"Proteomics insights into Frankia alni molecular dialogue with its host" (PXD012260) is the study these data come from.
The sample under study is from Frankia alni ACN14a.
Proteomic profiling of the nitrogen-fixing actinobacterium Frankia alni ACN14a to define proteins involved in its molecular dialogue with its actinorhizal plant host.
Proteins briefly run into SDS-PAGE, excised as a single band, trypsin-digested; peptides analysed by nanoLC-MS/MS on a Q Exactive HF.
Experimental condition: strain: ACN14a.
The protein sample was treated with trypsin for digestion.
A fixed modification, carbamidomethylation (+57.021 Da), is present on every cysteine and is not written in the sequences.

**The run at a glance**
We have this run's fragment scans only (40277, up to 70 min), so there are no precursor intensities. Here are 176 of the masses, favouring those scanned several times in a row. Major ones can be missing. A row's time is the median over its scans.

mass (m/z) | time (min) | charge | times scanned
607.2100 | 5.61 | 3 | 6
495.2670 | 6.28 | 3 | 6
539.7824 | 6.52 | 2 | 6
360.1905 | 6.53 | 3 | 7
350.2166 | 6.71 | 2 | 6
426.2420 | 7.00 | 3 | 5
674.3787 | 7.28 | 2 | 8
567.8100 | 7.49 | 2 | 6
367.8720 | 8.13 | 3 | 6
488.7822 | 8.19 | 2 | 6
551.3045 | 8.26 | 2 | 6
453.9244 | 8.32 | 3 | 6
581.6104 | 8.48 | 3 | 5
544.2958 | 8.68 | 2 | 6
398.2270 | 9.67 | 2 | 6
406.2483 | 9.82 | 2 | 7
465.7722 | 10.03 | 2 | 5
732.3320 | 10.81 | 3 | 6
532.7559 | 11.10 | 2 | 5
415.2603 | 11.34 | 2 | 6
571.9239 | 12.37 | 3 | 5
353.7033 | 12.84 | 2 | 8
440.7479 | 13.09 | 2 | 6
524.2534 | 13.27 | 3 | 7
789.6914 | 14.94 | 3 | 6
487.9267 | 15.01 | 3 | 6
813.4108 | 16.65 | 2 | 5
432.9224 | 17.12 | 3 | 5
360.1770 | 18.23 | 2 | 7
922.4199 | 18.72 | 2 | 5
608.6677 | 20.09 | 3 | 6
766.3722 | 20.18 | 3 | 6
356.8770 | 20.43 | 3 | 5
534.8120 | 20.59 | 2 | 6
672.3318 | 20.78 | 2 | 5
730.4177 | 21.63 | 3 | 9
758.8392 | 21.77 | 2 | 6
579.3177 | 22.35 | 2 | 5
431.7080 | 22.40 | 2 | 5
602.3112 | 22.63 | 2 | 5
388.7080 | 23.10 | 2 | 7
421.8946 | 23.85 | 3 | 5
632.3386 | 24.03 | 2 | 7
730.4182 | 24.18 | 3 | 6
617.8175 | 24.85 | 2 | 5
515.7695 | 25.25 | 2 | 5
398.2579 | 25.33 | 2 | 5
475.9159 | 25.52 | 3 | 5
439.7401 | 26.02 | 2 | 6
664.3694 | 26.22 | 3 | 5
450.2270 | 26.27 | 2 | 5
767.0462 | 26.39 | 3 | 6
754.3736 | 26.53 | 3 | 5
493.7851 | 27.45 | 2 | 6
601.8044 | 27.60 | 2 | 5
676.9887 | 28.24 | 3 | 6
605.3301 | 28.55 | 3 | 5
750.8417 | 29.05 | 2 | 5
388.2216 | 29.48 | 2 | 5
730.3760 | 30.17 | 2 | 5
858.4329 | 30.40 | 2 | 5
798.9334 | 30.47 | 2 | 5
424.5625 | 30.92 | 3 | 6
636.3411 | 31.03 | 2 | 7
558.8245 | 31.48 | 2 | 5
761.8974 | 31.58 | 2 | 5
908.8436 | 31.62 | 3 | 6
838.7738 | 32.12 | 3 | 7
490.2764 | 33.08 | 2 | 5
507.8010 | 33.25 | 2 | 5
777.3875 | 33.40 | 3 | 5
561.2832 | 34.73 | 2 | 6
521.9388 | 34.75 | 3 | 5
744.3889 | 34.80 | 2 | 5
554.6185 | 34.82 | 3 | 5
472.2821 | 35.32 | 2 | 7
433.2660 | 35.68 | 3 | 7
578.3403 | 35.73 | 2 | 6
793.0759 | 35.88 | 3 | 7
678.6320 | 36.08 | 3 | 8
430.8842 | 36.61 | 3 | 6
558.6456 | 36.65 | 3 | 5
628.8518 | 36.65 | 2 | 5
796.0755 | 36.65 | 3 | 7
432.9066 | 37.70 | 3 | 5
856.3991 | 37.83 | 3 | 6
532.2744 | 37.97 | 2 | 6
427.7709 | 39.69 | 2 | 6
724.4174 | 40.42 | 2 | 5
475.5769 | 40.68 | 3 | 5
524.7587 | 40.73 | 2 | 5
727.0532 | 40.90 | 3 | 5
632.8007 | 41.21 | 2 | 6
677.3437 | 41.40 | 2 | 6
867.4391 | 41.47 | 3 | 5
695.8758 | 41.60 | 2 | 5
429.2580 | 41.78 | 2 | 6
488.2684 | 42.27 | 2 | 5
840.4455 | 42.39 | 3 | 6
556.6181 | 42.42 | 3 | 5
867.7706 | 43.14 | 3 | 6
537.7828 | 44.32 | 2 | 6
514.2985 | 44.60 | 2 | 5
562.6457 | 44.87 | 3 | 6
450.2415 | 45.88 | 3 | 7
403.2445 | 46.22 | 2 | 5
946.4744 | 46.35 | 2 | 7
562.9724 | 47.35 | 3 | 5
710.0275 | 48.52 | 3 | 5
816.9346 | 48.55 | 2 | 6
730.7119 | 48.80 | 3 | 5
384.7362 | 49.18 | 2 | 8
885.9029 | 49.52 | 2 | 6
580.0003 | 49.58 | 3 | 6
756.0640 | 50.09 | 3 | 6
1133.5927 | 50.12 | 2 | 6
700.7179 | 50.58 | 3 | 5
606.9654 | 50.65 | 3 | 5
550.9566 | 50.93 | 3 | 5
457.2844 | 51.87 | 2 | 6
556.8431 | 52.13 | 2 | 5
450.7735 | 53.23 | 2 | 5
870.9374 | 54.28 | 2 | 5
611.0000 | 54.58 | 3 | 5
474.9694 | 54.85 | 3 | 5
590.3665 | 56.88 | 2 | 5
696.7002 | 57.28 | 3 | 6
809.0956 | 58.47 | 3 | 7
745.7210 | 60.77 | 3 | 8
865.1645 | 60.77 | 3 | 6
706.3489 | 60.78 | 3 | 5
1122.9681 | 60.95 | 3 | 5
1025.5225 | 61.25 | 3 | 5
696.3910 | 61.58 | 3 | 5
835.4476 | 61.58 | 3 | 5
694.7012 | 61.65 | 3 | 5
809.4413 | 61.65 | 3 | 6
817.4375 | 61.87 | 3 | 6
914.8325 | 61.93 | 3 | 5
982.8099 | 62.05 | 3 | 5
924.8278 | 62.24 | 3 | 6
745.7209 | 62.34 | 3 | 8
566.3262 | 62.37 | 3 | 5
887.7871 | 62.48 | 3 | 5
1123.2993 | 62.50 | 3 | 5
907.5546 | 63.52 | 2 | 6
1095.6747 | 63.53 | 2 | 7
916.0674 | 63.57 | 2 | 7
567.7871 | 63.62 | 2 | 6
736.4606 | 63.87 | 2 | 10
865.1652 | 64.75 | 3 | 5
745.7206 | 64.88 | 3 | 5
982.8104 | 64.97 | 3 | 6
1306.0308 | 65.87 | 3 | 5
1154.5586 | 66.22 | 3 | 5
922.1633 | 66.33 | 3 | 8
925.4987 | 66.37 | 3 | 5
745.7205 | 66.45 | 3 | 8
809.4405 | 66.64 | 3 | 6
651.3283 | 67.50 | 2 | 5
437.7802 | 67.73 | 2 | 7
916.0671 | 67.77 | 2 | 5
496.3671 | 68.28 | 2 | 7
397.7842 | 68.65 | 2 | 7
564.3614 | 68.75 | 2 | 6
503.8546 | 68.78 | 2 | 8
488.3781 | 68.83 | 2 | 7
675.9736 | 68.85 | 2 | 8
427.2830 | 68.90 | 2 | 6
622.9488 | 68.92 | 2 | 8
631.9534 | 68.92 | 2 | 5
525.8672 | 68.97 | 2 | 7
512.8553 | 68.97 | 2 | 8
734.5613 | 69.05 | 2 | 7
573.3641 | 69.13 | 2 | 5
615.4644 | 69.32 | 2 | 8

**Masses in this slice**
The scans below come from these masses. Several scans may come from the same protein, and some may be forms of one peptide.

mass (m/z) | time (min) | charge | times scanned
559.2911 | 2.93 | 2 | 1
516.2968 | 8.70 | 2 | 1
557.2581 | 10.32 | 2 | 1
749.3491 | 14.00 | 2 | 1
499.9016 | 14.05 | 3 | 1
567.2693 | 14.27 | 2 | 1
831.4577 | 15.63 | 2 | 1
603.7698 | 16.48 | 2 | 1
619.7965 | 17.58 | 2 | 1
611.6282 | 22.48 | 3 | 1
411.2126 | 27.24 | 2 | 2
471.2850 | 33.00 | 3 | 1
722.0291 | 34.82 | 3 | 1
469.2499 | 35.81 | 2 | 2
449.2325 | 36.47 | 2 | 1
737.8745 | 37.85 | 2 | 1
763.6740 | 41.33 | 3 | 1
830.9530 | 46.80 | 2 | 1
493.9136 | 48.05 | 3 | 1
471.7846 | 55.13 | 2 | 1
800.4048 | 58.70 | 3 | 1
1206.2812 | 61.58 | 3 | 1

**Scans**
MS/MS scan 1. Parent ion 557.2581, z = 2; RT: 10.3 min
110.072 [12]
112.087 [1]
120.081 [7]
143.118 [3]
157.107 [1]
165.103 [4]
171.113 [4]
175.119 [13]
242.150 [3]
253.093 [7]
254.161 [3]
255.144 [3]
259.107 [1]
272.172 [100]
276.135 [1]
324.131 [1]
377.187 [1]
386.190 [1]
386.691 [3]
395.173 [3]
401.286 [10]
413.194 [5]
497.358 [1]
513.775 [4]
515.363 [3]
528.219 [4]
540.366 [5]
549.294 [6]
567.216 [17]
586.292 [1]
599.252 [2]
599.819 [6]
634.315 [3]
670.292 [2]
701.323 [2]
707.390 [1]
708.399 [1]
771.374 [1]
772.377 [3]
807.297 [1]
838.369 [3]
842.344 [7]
Peak assignments: 175.119 y1, 272.172 y2, 586.292 y6, 701.323 y7, 838.369 y8, 276.135 b2, 413.194 b3, 528.219 b4, 599.252 b5, 670.292 b6, 842.344 b8, 157.107 y1-H2O, 254.161 y2-H2O, 255.144 y2-NH3, 259.107 b2-NH3, 253.093 HD internal, 324.131 HDA internal, 110.072 Imm-H, 112.087 Imm-R-NH3, 120.081 Imm-F
Assignment: FQHDAAGDPR (confidence 0.99)
From: Aminodeoxyfutalosine synthase (mqnE, Q0RRZ0)

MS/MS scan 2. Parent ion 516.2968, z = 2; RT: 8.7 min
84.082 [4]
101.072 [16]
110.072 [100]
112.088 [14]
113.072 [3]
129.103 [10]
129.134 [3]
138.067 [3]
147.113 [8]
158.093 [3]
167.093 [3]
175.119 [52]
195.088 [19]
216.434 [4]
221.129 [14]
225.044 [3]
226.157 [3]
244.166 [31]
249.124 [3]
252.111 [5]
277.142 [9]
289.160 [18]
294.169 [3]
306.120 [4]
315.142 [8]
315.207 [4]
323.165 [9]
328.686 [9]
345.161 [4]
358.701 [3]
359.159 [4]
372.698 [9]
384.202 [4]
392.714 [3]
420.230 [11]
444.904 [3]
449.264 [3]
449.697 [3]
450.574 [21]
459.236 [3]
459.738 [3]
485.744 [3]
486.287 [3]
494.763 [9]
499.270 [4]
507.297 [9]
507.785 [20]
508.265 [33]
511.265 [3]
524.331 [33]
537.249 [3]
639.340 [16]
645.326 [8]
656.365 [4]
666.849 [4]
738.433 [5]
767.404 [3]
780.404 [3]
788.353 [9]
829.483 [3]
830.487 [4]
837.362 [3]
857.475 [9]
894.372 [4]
Peak assignments: 175.119 y1, 524.331 y4, 738.433 y6, 294.169 b2, 508.265 b4, 645.326 b5, 323.165 b5²⁺, 372.698 b6²⁺, 857.475 b7, 158.093 y1-NH3, 277.142 b2-NH3, 420.230 b7-H2O²⁺, 829.483 a7, 507.297 precursor-H2O²⁺, 507.785 precursor-NH3²⁺, 110.072 Imm-H, 112.088 Imm-R-NH3, 830.487 a7+i
Assignment: HRVDHVLR (confidence 0.98)
From: Aminodeoxyfutalosine synthase (mqnE, Q0RRZ0)

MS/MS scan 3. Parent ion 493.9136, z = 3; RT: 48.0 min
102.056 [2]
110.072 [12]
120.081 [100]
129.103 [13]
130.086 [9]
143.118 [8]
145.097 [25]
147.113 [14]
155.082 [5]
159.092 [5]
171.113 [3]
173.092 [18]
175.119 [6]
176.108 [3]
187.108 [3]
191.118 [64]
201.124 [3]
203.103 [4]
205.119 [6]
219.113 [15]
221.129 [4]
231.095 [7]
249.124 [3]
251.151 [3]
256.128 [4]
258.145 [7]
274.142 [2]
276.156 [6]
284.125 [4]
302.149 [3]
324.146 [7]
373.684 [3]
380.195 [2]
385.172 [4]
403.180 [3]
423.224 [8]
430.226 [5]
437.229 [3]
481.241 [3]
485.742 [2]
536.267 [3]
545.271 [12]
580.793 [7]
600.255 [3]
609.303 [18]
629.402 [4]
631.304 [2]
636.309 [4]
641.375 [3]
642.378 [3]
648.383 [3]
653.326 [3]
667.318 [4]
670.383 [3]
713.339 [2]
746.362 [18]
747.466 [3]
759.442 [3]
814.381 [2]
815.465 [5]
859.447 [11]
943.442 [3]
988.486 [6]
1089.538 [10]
Peak assignments: 147.113 y1, 276.156 y2, 423.224 y3, 609.303 y4, 746.362 y5, 373.684 y5²⁺, 859.447 y6, 430.226 y6²⁺, 988.486 y7, 1089.538 y8, 545.271 y8²⁺, 580.793 y9²⁺, 219.113 b2, 667.318 b11²⁺, 129.103 y1-H2O, 130.086 y1-NH3, 258.145 y2-H2O, 485.742 y7-H2O²⁺, 536.267 y8-H2O²⁺, 302.149 b3-H2O, 191.118 a2, 145.097 TA-CO internal, 155.082 TA-H2O internal, 173.092 TA internal, 221.129 FT-CO internal, 249.124 FT internal, 251.151 IH internal, 256.128 TAT-H2O internal, 274.142 TAT internal, 324.146 HW internal, 380.195 EIH internal, 403.180 TATE internal, 437.229 IHW internal, 481.241 TEIH internal, 600.255 HWFE internal, 102.056 Imm-E, 110.072 Imm-H, 120.081 Imm-F, 159.092 Imm-W
Assignment: AFTATEIHWFEK (confidence 0.99)
From: Aminodeoxyfutalosine synthase (mqnE, Q0RRZ0)

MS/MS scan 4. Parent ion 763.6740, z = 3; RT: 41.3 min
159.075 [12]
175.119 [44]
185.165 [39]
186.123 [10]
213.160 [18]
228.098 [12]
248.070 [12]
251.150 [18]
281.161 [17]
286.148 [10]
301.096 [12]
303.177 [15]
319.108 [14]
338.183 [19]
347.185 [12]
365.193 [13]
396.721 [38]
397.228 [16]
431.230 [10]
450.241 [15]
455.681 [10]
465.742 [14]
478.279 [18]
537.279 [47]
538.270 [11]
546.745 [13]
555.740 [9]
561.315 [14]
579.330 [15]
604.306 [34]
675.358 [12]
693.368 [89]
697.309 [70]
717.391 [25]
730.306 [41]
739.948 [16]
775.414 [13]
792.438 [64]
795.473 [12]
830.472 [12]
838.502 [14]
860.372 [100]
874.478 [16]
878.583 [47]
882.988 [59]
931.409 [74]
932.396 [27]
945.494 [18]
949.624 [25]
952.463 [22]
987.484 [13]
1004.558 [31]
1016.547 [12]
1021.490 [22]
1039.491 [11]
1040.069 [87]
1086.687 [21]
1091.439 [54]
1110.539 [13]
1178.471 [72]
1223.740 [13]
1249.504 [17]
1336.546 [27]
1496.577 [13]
Peak assignments: 175.119 y1, 303.177 y2, 450.241 y3, 537.279 y4, 697.309 y5, 860.372 y6, 931.409 y7, 1091.439 y8, 1178.471 y9, 1249.504 y10, 1336.546 y11, 1496.577 y12, 251.150 b2, 365.193 b3, 478.279 b4, 579.330 b5, 693.368 b6, 347.185 b6²⁺, 792.438 b7, 396.721 b7²⁺, 952.463 b8, 1039.491 b9, 1110.539 b10, 286.148 y2-NH3, 561.315 b5-H2O, 281.161 b5-H2O²⁺, 675.358 b6-H2O, 338.183 b6-H2O²⁺, 775.414 b7-NH3, 1021.490 b9-H2O, 159.075 SA internal, 248.070 CS internal, 301.096 CSA-H2O internal, 319.108 CSA internal
Assignment: HLNLTNVCSASCAYCSFQR with an M+1 precursor (confidence 0.99)
From: Aminodeoxyfutalosine synthase (mqnE, Q0RRZ0)

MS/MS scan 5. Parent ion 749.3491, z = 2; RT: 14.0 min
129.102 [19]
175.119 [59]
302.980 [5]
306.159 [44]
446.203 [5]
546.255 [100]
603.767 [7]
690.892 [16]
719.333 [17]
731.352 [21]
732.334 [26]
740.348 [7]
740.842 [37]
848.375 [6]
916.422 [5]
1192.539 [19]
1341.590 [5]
Peak assignments: 175.119 y1, 306.159 y2, 719.333 y5, 848.375 y6, 546.255 y8²⁺, 603.767 y9²⁺, 916.422 b7, 1192.539 b9, 740.348 precursor-H2O²⁺, 740.842 precursor-NH3²⁺
Assignment: YKDSREHFEMR (confidence 0.98)
From: Small ribosomal subunit protein uS10 (rpsJ, Q0RRS2)

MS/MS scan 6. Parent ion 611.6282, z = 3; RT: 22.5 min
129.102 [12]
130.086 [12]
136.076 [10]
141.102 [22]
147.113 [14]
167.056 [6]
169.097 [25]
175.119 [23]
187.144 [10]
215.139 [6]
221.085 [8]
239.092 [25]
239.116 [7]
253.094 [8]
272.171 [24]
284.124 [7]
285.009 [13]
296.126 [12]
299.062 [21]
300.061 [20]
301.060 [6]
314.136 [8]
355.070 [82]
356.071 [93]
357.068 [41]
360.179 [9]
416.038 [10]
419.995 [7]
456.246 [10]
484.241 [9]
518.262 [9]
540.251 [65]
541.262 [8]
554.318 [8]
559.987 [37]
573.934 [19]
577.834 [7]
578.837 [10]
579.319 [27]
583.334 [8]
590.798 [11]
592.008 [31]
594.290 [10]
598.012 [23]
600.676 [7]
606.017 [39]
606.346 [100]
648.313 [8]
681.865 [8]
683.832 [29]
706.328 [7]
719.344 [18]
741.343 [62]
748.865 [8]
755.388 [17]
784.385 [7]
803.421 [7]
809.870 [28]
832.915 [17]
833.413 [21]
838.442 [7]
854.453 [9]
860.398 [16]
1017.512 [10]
Peak assignments: 175.119 y1, 719.344 y6, 360.179 y6²⁺, 590.798 y10²⁺, 648.313 y11²⁺, 683.832 y12²⁺, 741.343 y13²⁺, 809.870 y14²⁺, 540.251 y14³⁺, 860.398 y15²⁺, 573.934 y15³⁺, 215.139 b2, 187.144 a2
Assignment: ITHDADRFGTPNTMTR (confidence 0.99)
From: Aminodeoxyfutalosine synthase (mqnE, Q0RRZ0)

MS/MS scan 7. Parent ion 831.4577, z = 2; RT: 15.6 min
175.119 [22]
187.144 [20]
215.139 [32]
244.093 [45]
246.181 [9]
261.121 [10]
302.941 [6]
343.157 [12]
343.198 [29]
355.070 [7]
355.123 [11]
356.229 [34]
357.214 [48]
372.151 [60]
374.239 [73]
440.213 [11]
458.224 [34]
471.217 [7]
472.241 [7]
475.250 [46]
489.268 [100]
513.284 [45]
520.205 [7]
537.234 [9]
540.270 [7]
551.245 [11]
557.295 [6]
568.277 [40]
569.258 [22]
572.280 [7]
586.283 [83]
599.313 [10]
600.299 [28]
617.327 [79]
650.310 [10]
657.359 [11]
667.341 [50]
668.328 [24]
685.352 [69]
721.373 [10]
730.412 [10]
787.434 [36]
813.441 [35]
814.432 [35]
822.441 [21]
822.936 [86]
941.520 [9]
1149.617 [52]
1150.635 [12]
Peak assignments: nothing assigned
Assignment: not identified

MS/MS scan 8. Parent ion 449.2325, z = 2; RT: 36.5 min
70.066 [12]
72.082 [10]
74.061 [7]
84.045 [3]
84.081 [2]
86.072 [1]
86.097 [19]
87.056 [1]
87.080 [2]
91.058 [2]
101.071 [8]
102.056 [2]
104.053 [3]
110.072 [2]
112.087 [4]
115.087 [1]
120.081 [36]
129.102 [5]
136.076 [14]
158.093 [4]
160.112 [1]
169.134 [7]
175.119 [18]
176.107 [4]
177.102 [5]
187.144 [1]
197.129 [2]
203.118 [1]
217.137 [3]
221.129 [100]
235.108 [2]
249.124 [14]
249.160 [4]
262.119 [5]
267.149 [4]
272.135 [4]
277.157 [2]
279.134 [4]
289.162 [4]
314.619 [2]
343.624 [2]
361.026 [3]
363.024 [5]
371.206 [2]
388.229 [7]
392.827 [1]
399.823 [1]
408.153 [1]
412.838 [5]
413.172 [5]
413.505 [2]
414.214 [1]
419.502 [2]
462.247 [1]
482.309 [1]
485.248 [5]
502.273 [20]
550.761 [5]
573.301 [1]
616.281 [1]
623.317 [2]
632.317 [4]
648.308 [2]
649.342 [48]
Peak assignments: 175.119 y1, 289.162 y2, 388.229 y3, 502.273 y4, 649.342 y5, 249.124 b2, 158.093 y1-NH3, 272.135 y2-NH3, 371.206 y3-NH3, 485.248 y4-NH3, 632.317 y5-NH3, 74.061 a1, 221.129 a2, 262.119 FN internal, 72.082 Imm-V, 87.056 Imm-N, 112.087 Imm-R-NH3, 120.081 Imm-F
Assignment: TFFNVNR (confidence 0.99)
From: Aminodeoxyfutalosine synthase (mqnE, Q0RRZ0)

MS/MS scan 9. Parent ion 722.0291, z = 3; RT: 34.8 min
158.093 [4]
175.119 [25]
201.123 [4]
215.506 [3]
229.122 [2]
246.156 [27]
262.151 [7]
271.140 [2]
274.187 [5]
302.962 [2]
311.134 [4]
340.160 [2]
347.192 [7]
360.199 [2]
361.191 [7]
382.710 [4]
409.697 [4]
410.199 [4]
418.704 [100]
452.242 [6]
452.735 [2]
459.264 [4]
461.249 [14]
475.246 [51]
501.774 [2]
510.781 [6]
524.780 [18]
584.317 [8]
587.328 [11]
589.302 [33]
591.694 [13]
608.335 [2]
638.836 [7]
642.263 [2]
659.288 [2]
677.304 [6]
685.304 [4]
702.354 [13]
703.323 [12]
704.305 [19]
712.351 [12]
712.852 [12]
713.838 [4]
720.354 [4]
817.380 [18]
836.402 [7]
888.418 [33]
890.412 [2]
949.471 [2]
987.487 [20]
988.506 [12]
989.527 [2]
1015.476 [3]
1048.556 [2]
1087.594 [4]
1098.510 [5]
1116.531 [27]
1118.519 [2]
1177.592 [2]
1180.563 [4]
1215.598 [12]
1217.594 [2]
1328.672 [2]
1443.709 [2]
Peak assignments: 175.119 y1, 246.156 y2, 360.199 y3, 459.264 y4, 587.328 y5, 702.354 y6, 817.380 y7, 888.418 y8, 987.487 y9, 1116.531 y10, 1215.598 y11, 1328.672 y12, 1443.709 y13, 584.317 b6, 361.191 b7²⁺, 836.402 b8, 418.704 b8²⁺, 475.246 b9²⁺, 1048.556 b10, 524.780 b10²⁺, 1177.592 b11, 589.302 b11²⁺, 638.836 b12²⁺, 158.093 y1-NH3, 1098.510 y10-H2O, 713.838 y13-NH3²⁺, 409.697 b8-H2O²⁺, 410.199 b8-H2O²⁺+i
Assignment: LRDAAGHDLVEVADDQVNAR (confidence 0.99)
From: CHAD domain-containing protein (FRAAL2447, Q0RN00)

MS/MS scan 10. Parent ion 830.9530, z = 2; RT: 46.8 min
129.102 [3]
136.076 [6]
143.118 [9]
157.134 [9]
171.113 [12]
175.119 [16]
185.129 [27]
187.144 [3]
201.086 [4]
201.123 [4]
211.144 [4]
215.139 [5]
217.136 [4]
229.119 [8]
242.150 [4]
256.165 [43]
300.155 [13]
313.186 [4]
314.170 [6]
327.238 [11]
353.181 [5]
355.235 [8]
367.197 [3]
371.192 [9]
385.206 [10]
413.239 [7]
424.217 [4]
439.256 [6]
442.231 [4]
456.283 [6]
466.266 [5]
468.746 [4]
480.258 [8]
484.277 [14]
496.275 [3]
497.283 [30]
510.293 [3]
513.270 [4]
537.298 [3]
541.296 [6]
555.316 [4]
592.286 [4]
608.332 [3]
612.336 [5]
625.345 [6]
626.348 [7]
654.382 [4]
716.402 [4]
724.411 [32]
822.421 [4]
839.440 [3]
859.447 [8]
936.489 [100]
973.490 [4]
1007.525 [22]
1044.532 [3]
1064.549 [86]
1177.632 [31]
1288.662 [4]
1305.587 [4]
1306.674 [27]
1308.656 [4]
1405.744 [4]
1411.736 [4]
Peak assignments: 175.119 y1, 497.283 y5, 625.345 y6, 724.411 y7, 839.440 y8, 936.489 y9, 468.746 y9²⁺, 1007.525 y10, 1064.549 y11, 1177.632 y12, 1306.674 y13, 1405.744 y14, 185.129 b2, 256.165 b3, 355.235 b4, 484.277 b5, 654.382 b7, 480.258 y5-NH3, 1288.662 y13-H2O, 466.266 b5-H2O, 157.134 a2, 327.238 a4, 456.283 a5, 143.118 AV-CO internal, 171.113 AV internal, 201.123 VE-CO internal, 229.119 VE internal, 242.150 LGA internal, 300.155 AVE internal, 371.192 ELGA internal, 413.239 LAVE internal
Assignment: ALAVELGAPDVQPGPAR (confidence 0.99)
From: CHAD domain-containing protein (FRAAL2447, Q0RN00)

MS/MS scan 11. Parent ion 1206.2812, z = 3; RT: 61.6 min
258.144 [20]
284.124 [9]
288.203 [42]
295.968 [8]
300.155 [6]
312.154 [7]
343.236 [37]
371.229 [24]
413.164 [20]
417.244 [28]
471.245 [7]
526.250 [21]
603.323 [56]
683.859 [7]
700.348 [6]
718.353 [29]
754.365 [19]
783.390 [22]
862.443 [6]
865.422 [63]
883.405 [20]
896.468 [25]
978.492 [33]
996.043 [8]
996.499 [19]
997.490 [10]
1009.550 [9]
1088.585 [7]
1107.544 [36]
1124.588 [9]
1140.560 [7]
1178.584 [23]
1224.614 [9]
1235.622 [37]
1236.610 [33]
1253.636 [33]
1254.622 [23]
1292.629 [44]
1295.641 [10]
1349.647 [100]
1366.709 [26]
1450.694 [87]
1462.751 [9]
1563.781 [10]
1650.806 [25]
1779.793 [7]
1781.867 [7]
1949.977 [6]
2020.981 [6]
Peak assignments: 288.203 y2, 417.244 y3, 603.323 y4, 718.353 y5, 865.422 y6, 978.492 y7, 1107.544 y8, 1178.584 y9, 1235.622 y10, 1292.629 y11, 1349.647 y12, 1450.694 y13, 1563.781 y14, 1650.806 y15, 1949.977 y18, 2020.981 y19, 258.144 b3, 371.229 b4, 783.390 b8, 896.468 b9, 1009.550 b10, 1124.588 b11, 1253.636 b12, 1366.709 b13, 700.348 y5-H2O, 343.236 a4, 284.124 PAD internal, 300.155 IDA internal, 413.164 PADE internal, 471.245 DEIL internal, 526.250 PADEI internal
Assignment: ISGLPADEILDELIDAGLESLTGGGAEIFDWEIR with an M+2 precursor (confidence 0.99)
From: Aminodeoxyfutalosine synthase (mqnE, Q0RRZ0)

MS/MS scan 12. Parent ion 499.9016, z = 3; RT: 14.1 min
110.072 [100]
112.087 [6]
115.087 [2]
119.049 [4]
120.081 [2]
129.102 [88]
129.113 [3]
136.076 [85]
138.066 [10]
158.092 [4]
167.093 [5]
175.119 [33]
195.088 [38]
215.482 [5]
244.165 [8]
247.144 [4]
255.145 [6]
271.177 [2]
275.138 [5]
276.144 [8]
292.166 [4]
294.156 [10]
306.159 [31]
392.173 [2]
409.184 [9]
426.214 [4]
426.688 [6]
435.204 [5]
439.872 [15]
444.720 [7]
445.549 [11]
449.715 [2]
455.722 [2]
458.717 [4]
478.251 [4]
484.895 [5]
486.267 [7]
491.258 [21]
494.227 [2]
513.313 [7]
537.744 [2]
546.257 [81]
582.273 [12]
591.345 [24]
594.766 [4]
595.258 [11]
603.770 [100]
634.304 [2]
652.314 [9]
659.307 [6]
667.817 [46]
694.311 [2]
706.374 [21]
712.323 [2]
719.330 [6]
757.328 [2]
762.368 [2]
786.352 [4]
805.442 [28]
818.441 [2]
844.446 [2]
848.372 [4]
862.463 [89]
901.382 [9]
The same neutral mass as scan 5, at another charge and at about the same time. Shared peaks include scan 5's y1, y2, y5, y6, y8²⁺ and y9²⁺.
Peak assignments: 175.119 y1, 306.159 y2, 435.204 y3, 582.273 y4, 719.330 y5, 848.372 y6, 546.257 y8²⁺, 603.770 y9²⁺, 667.817 y10²⁺, 445.549 y10³⁺, 292.166 b2, 494.227 b4, 458.717 b7²⁺, 158.092 y1-NH3, 537.744 y8-NH3²⁺, 594.766 y9-H2O²⁺, 595.258 y9-NH3²⁺, 659.307 y10-NH3²⁺, 275.138 b2-NH3, 449.715 b7-H2O²⁺, 110.072 Imm-H, 112.087 Imm-R-NH3, 120.081 Imm-F, 129.113 Imm-R, 136.076 Imm-Y
Assignment: YKDSREHFEMR (confidence 0.99)
From: Small ribosomal subunit protein uS10 (rpsJ, Q0RRS2)
Further peaks fit a co-eluting peptide: HGVDTTTIR (2+, m/z 500.26): 195.088 b2, 294.156 b3, 409.184 b4, 591.345 y5, 706.374 y6, 712.323 b7, 805.442 y7, 862.463 y8

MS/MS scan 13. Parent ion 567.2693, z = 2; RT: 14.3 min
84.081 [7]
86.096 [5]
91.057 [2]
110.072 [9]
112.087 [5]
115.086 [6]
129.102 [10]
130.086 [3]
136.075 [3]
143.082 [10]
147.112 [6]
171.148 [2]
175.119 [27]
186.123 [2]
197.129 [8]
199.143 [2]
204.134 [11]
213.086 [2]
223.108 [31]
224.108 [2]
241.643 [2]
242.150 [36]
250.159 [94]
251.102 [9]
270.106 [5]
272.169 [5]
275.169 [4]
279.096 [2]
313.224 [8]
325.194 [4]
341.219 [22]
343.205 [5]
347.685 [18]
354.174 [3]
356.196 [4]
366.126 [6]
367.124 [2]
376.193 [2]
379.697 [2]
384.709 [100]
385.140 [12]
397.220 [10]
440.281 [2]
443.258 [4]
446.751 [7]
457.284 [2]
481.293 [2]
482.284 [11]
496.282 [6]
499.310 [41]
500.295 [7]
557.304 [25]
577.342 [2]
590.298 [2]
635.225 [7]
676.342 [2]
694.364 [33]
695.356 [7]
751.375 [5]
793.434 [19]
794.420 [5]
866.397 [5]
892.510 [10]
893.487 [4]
Peak assignments: 175.119 y1, 499.310 y4, 356.196 y6²⁺, 384.709 y7²⁺, 251.102 b2, 366.126 b3, 635.225 b6, 482.284 y4-NH3, 694.364 y6-NH3, 347.685 y6-NH3²⁺, 751.375 y7-NH3, 376.193 y7-NH3²⁺, 866.397 y8-NH3, 223.108 a2, 213.086 PD internal, 270.106 DGP internal, 279.096 YD internal, 112.087 Imm-R-NH3, 136.075 Imm-Y
Assignment: SYDGPDPARR (confidence 0.98)
From: Aminodeoxyfutalosine synthase (mqnE, Q0RRZ0)
Further peaks fit a co-eluting peptide: AAVVVHGGPAAGK (2+, m/z 567.33): 143.082 b2, 147.112 y1, 204.134 y2, 242.150 b3, 275.169 y3, 341.219 b4, 443.258 y5, 557.304 y7, 577.342 b6, 793.434 y9

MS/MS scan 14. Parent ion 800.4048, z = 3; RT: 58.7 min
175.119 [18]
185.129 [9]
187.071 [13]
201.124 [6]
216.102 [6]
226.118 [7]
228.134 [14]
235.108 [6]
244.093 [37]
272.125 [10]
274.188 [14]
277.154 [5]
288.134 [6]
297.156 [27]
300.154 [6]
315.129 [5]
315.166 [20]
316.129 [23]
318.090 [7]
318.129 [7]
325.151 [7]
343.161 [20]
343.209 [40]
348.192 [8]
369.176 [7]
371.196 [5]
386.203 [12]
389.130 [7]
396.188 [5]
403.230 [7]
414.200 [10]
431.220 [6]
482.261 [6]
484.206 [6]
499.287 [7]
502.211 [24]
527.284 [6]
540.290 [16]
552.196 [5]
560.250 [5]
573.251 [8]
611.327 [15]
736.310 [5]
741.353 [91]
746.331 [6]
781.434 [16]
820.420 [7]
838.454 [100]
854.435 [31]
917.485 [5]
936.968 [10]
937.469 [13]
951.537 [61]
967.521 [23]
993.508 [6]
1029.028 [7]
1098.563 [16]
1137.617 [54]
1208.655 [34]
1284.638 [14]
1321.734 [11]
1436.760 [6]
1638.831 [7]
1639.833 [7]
Peak assignments: 175.119 y1, 274.188 y2, 403.230 y3, 540.290 y4, 611.327 y5, 781.434 y7, 838.454 y8, 951.537 y9, 1137.617 y10, 1208.655 y11, 1321.734 y12, 1436.760 y13, 1638.831 y15, 936.968 y17²⁺, 993.508 y18²⁺, 1029.028 y19²⁺, 187.071 b2, 244.093 b3, 343.161 b4, 414.200 b5, 527.284 b6, 386.203 y3-NH3, 1098.563 y21-NH3²⁺, 325.151 b4-H2O, 396.188 b5-H2O, 315.166 a4, 499.287 a6, 185.129 AL internal, 228.134 GVA internal, 235.108 YA internal, 272.125 DGV internal, 277.154 LY internal, 300.154 DLA internal, 348.192 ALY internal, 389.130 ASDD internal, 937.469 y17²⁺+i, 1639.833 y15+i
Assignment: ADGVALYASDDLAWLGGLAHEVR (confidence 0.99)
From: Aminodeoxyfutalosine synthase (mqnE, Q0RRZ0)
Further peaks fit a co-eluting peptide: WEWMLLPGEDPAR (2+, m/z 800.38): 316.129 b2, 343.209 y3, 502.211 b3, 741.353 y7, 746.331 b5, 854.435 y8, 967.521 y9, 1284.638 y11

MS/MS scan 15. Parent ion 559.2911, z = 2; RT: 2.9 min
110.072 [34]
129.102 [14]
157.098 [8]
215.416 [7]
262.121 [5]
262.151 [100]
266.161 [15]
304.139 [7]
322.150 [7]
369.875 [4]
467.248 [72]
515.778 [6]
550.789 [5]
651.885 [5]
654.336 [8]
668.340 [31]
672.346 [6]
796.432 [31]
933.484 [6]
Peak assignments: 262.151 y2, 668.340 y5, 796.432 y6, 933.484 y7, 467.248 y7²⁺, 515.778 y8²⁺, 322.150 b3, 304.139 b3-H2O, 157.098 a2, 550.789 precursor-NH3²⁺, 266.161 HK internal, 110.072 Imm-H
Assignment: SPHKYKDSR (confidence 0.99)
From: Small ribosomal subunit protein uS10 (rpsJ, Q0RRS2)

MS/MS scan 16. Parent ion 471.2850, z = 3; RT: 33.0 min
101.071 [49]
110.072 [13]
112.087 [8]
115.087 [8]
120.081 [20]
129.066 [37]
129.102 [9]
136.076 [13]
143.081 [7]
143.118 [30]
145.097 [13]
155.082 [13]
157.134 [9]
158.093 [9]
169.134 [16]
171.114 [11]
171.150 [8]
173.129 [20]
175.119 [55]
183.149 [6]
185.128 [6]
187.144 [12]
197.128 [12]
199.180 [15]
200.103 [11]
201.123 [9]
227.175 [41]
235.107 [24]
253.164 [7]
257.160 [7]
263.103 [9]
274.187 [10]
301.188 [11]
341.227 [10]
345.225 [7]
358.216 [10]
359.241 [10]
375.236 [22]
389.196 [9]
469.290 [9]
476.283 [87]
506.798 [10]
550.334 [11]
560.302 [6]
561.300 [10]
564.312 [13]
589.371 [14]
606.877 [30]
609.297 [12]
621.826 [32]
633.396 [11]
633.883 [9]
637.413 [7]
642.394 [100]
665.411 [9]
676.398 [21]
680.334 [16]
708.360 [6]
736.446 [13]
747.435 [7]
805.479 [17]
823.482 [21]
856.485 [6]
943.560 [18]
Peak assignments: 175.119 y1, 274.187 y2, 375.236 y3, 476.283 y4, 589.371 y5, 676.398 y6, 747.435 y7, 943.560 y9, 550.334 y10²⁺, 606.877 y11²⁺, 642.394 y12²⁺, 129.066 b2, 200.103 b3, 469.290 b5, 665.411 b7, 736.446 b8, 823.482 b9, 158.093 y1-NH3, 257.160 y2-NH3, 633.396 y12-H2O²⁺, 633.883 y12-NH3²⁺, 101.071 a2, 637.413 a7, 115.087 AA-CO internal, 143.081 AA internal, 143.118 VA-CO internal, 157.134 AL-CO internal, 169.134 PV-CO internal, 171.114 VA internal, 173.129 SI-CO internal, 185.128 AL internal, 197.128 PV internal, 201.123 SI internal, 112.087 Imm-R-NH3
Assignment: GAALRPVASITTVR (confidence 0.99)
From: CHAD domain-containing protein (FRAAL2447, Q0RN00)

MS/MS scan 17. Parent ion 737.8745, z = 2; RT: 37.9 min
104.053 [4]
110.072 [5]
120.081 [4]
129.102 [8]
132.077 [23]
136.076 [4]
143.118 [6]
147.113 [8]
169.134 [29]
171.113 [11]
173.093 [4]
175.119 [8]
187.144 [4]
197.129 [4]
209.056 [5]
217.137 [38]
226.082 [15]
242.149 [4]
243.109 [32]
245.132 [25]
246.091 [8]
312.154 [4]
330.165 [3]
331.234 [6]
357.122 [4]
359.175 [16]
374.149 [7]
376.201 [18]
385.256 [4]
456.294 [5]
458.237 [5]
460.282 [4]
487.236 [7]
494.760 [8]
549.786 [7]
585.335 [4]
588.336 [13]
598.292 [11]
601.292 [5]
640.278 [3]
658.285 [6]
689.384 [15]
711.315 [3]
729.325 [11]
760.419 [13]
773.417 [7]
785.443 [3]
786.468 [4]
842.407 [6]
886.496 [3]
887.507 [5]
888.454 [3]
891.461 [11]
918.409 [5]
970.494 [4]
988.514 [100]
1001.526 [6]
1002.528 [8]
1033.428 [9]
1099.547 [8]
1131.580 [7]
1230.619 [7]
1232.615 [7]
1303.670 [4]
Peak assignments: 147.113 y1, 331.234 y3, 588.336 y6, 689.384 y7, 760.419 y8, 891.461 y9, 988.514 y10, 494.760 y10²⁺, 1230.619 y12, 245.132 b2, 359.175 b3, 487.236 b4, 129.102 y1-H2O, 1099.547 y11-NH3, 549.786 y11-H2O²⁺, 217.137 a2, 173.093 AT internal, 243.109 NQ internal, 246.091 MN internal, 374.149 MNQ internal, 104.053 Imm-M
Assignment: LMNQPMATGAEALK (confidence 0.99)
From: Aminodeoxyfutalosine synthase (mqnE, Q0RRZ0)

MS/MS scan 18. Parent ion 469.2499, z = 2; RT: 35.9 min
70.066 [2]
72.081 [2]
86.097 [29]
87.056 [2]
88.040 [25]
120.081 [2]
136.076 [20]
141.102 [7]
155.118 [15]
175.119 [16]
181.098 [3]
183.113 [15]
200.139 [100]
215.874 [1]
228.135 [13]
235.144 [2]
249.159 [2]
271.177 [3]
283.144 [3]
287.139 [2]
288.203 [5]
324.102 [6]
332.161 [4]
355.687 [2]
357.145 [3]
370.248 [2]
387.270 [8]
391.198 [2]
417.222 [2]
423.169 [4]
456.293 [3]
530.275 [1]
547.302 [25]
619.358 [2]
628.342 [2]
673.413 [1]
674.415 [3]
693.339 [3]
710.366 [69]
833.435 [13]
Peak assignments: 175.119 y1, 288.203 y2, 387.270 y3, 547.302 y4, 710.366 y5, 355.687 y5²⁺, 228.135 b2, 391.198 b3, 271.177 y2-NH3, 370.248 y3-NH3, 530.275 y4-NH3, 693.339 y5-NH3, 87.056 a1, 200.139 a2, 324.102 YC internal, 423.169 YCV internal, 72.081 Imm-V, 86.097 Imm-L/I, 136.076 Imm-Y
Assignment: NIYCVIR (confidence 0.99)
From: Small ribosomal subunit protein uS10 (rpsJ, Q0RRS2)

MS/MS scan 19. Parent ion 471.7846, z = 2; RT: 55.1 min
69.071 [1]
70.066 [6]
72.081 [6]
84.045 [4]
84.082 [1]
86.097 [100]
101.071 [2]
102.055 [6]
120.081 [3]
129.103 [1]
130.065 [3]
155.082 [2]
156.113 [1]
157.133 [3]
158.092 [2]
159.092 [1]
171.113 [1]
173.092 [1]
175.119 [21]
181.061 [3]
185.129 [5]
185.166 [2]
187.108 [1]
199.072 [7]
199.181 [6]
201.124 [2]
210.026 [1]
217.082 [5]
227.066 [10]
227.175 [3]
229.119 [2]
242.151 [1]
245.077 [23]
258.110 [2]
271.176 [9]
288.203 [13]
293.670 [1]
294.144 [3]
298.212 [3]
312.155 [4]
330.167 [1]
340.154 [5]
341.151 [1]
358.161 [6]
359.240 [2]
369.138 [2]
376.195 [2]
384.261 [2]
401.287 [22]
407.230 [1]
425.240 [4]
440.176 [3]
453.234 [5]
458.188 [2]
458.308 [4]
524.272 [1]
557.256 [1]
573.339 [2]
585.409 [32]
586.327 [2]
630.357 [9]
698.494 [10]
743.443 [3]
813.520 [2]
Peak assignments: 175.119 y1, 288.203 y2, 401.287 y3, 585.409 y5, 698.494 y6, 813.520 y7, 245.077 b2, 358.161 b3, 158.092 y1-NH3, 271.176 y2-NH3, 384.261 y3-NH3, 227.066 b2-H2O, 340.154 b3-H2O, 453.234 b4-H2O, 524.272 b5-H2O, 102.055 a1, 217.082 a2, 330.167 a3, 157.133 LA-CO internal, 185.129 LA internal, 199.181 LL-CO internal, 201.124 DL-CO internal, 227.175 LL internal, 229.119 DL internal, 298.212 LLA internal, 84.045 Imm-E-H2O, 86.097 Imm-L/I
Assignment: EDLLAIIR (confidence 0.99)
From: Aminodeoxyfutalosine synthase (mqnE, Q0RRZ0)

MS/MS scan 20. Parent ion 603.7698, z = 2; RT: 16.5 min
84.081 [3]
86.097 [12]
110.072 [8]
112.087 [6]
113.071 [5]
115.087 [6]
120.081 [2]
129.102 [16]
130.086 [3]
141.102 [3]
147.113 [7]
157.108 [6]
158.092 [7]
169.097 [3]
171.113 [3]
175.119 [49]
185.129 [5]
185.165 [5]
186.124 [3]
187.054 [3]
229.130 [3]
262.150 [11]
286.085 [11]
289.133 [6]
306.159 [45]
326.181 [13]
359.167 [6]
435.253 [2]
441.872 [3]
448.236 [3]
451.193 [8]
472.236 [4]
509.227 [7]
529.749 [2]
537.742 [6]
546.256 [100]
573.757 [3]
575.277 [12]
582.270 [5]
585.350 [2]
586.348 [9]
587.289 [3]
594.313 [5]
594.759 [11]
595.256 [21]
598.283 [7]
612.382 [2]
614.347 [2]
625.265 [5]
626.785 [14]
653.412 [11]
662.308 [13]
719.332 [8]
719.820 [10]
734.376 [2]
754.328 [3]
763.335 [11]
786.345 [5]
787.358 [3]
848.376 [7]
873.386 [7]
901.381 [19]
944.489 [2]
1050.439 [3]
Compared with scan 12, the neutral mass is about 291.16 Da lighter. Recurring here: that scan's y1, y2, y4, y5, y6 and y8²⁺.
Peak assignments: 175.119 y1, 306.159 y2, 582.270 y4, 719.332 y5, 848.376 y6, 546.256 y8²⁺, 359.167 b3, 625.265 b5, 901.381 b7, 451.193 b7²⁺, 157.108 y1-H2O, 158.092 y1-NH3, 289.133 y2-NH3, 537.742 y8-NH3²⁺, 754.328 b6-H2O, 873.386 a7, 594.759 precursor-H2O²⁺, 595.256 precursor-NH3²⁺, 110.072 Imm-H, 112.087 Imm-R-NH3, 120.081 Imm-F
Assignment: DSREHFEMR (confidence 0.99)
From: Small ribosomal subunit protein uS10 (rpsJ, Q0RRS2)

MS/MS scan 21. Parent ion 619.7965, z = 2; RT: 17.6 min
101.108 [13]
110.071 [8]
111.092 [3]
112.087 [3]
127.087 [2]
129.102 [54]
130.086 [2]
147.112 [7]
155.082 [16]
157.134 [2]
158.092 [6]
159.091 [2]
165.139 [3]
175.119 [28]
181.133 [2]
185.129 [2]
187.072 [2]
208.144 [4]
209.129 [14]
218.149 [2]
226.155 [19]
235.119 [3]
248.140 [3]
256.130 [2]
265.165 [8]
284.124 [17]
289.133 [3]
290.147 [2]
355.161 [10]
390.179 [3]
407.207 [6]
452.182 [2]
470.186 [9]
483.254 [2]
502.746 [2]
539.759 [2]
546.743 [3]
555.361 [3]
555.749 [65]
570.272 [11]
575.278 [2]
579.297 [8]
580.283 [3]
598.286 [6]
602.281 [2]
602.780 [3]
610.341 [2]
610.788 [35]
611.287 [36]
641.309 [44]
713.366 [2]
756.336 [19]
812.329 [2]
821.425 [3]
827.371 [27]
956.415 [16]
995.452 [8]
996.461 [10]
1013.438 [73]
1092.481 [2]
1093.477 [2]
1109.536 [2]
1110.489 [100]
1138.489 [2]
Peak assignments: 175.119 y1, 407.207 y3, 570.272 y4, 641.309 y5, 756.336 y6, 827.371 y7, 956.415 y8, 1013.438 y9, 1110.489 y10, 555.749 y10²⁺, 226.155 b2, 483.254 b5, 598.286 b6, 158.092 y1-NH3, 289.133 y2-NH3, 390.179 y3-NH3, 1092.481 y10-H2O, 546.743 y10-H2O²⁺, 208.144 b2-H2O, 209.129 b2-NH3, 265.165 b3-H2O, 101.108 a1, 610.788 precursor-H2O²⁺, 611.287 precursor-NH3²⁺, 127.087 PG-CO internal, 155.082 PG internal, 187.072 GE internal, 284.124 PGE internal, 355.161 PGEA internal, 470.186 PGEAD internal, 112.087 Imm-R-NH3, 1093.477 y10-H2O+i
Assignment: KPGEADAYTMR (confidence 0.99)
From: Aminodeoxyfutalosine synthase (mqnE, Q0RRZ0)

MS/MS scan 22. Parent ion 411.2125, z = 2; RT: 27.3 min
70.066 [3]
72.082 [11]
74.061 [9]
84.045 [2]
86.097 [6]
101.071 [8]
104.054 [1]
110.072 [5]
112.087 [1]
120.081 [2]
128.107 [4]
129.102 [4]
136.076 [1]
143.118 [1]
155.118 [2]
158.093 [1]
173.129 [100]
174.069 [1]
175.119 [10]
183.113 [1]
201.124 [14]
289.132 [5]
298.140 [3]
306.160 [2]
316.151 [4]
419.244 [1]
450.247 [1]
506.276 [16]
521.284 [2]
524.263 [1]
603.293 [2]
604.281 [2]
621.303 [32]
Peak assignments: 175.119 y1, 306.160 y2, 419.244 y3, 506.276 y4, 621.303 y5, 201.124 b2, 316.151 b3, 158.093 y1-NH3, 289.132 y2-NH3, 603.293 y5-H2O, 604.281 y5-NH3, 183.113 b2-H2O, 298.140 b3-H2O, 74.061 a1, 173.129 a2, 72.082 Imm-V, 86.097 Imm-L/I, 104.054 Imm-M, 112.087 Imm-R-NH3
Assignment: TVDSLMR (confidence 0.99)
From: Small ribosomal subunit protein uS10 (rpsJ, Q0RRS2)

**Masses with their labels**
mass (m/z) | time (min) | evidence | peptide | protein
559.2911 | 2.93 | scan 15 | SPHKYKDSR | rpsJ
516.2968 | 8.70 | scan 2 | HRVDHVLR | mqnE
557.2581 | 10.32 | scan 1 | FQHDAAGDPR | mqnE
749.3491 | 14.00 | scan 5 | YKDSREHFEMR | rpsJ
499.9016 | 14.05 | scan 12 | YKDSREHFEMR | rpsJ
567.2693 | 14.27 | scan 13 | SYDGPDPARR | mqnE
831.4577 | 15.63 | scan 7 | not assigned | -
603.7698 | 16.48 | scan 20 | DSREHFEMR | rpsJ
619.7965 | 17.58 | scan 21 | KPGEADAYTMR | mqnE
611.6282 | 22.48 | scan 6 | ITHDADRFGTPNTMTR | mqnE
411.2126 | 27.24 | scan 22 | TVDSLMR | rpsJ
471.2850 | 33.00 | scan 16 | GAALRPVASITTVR | CHAD domain-containing protein (Q0RN00)
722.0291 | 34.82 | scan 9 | LRDAAGHDLVEVADDQVNAR | CHAD domain-containing protein (Q0RN00)
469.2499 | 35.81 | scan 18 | NIYCVIR | rpsJ
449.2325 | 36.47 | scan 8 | TFFNVNR | mqnE
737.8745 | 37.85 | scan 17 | LMNQPMATGAEALK | mqnE
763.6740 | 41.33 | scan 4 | HLNLTNVCSASCAYCSFQR with an M+1 precursor | mqnE
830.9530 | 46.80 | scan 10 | ALAVELGAPDVQPGPAR | CHAD domain-containing protein (Q0RN00)
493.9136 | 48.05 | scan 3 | AFTATEIHWFEK | mqnE
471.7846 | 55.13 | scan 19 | EDLLAIIR | mqnE
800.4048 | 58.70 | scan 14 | ADGVALYASDDLAWLGGLAHEVR | mqnE
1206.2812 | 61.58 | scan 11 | ISGLPADEILDELIDAGLESLTGGGAEIFDWEIR with an M+2 precursor | mqnE

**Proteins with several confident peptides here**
- Scans 1, 2, 3, 4, 6, 8, 11, 13, 14, 17, 19 and 21: 12 peptides of Aminodeoxyfutalosine synthase (mqnE, Q0RRZ0). These scans cover residues 30-52, 60-96, 148-193, 234-241, 260-269, 272-285, 332-355 and 373-382 of its 390 residues.
- Scans 5, 12, 15, 18, 20 and 22: 5 peptides of Small ribosomal subunit protein uS10 (rpsJ, Q0RRS2). These scans cover residues 47-68 and 83-89 of its 102 residues.
- Scans 9, 10 and 16: 3 peptides of CHAD domain-containing protein (FRAAL2447, Q0RN00). These scans cover residues 105-118, 123-142 and 193-209 of its 507 residues.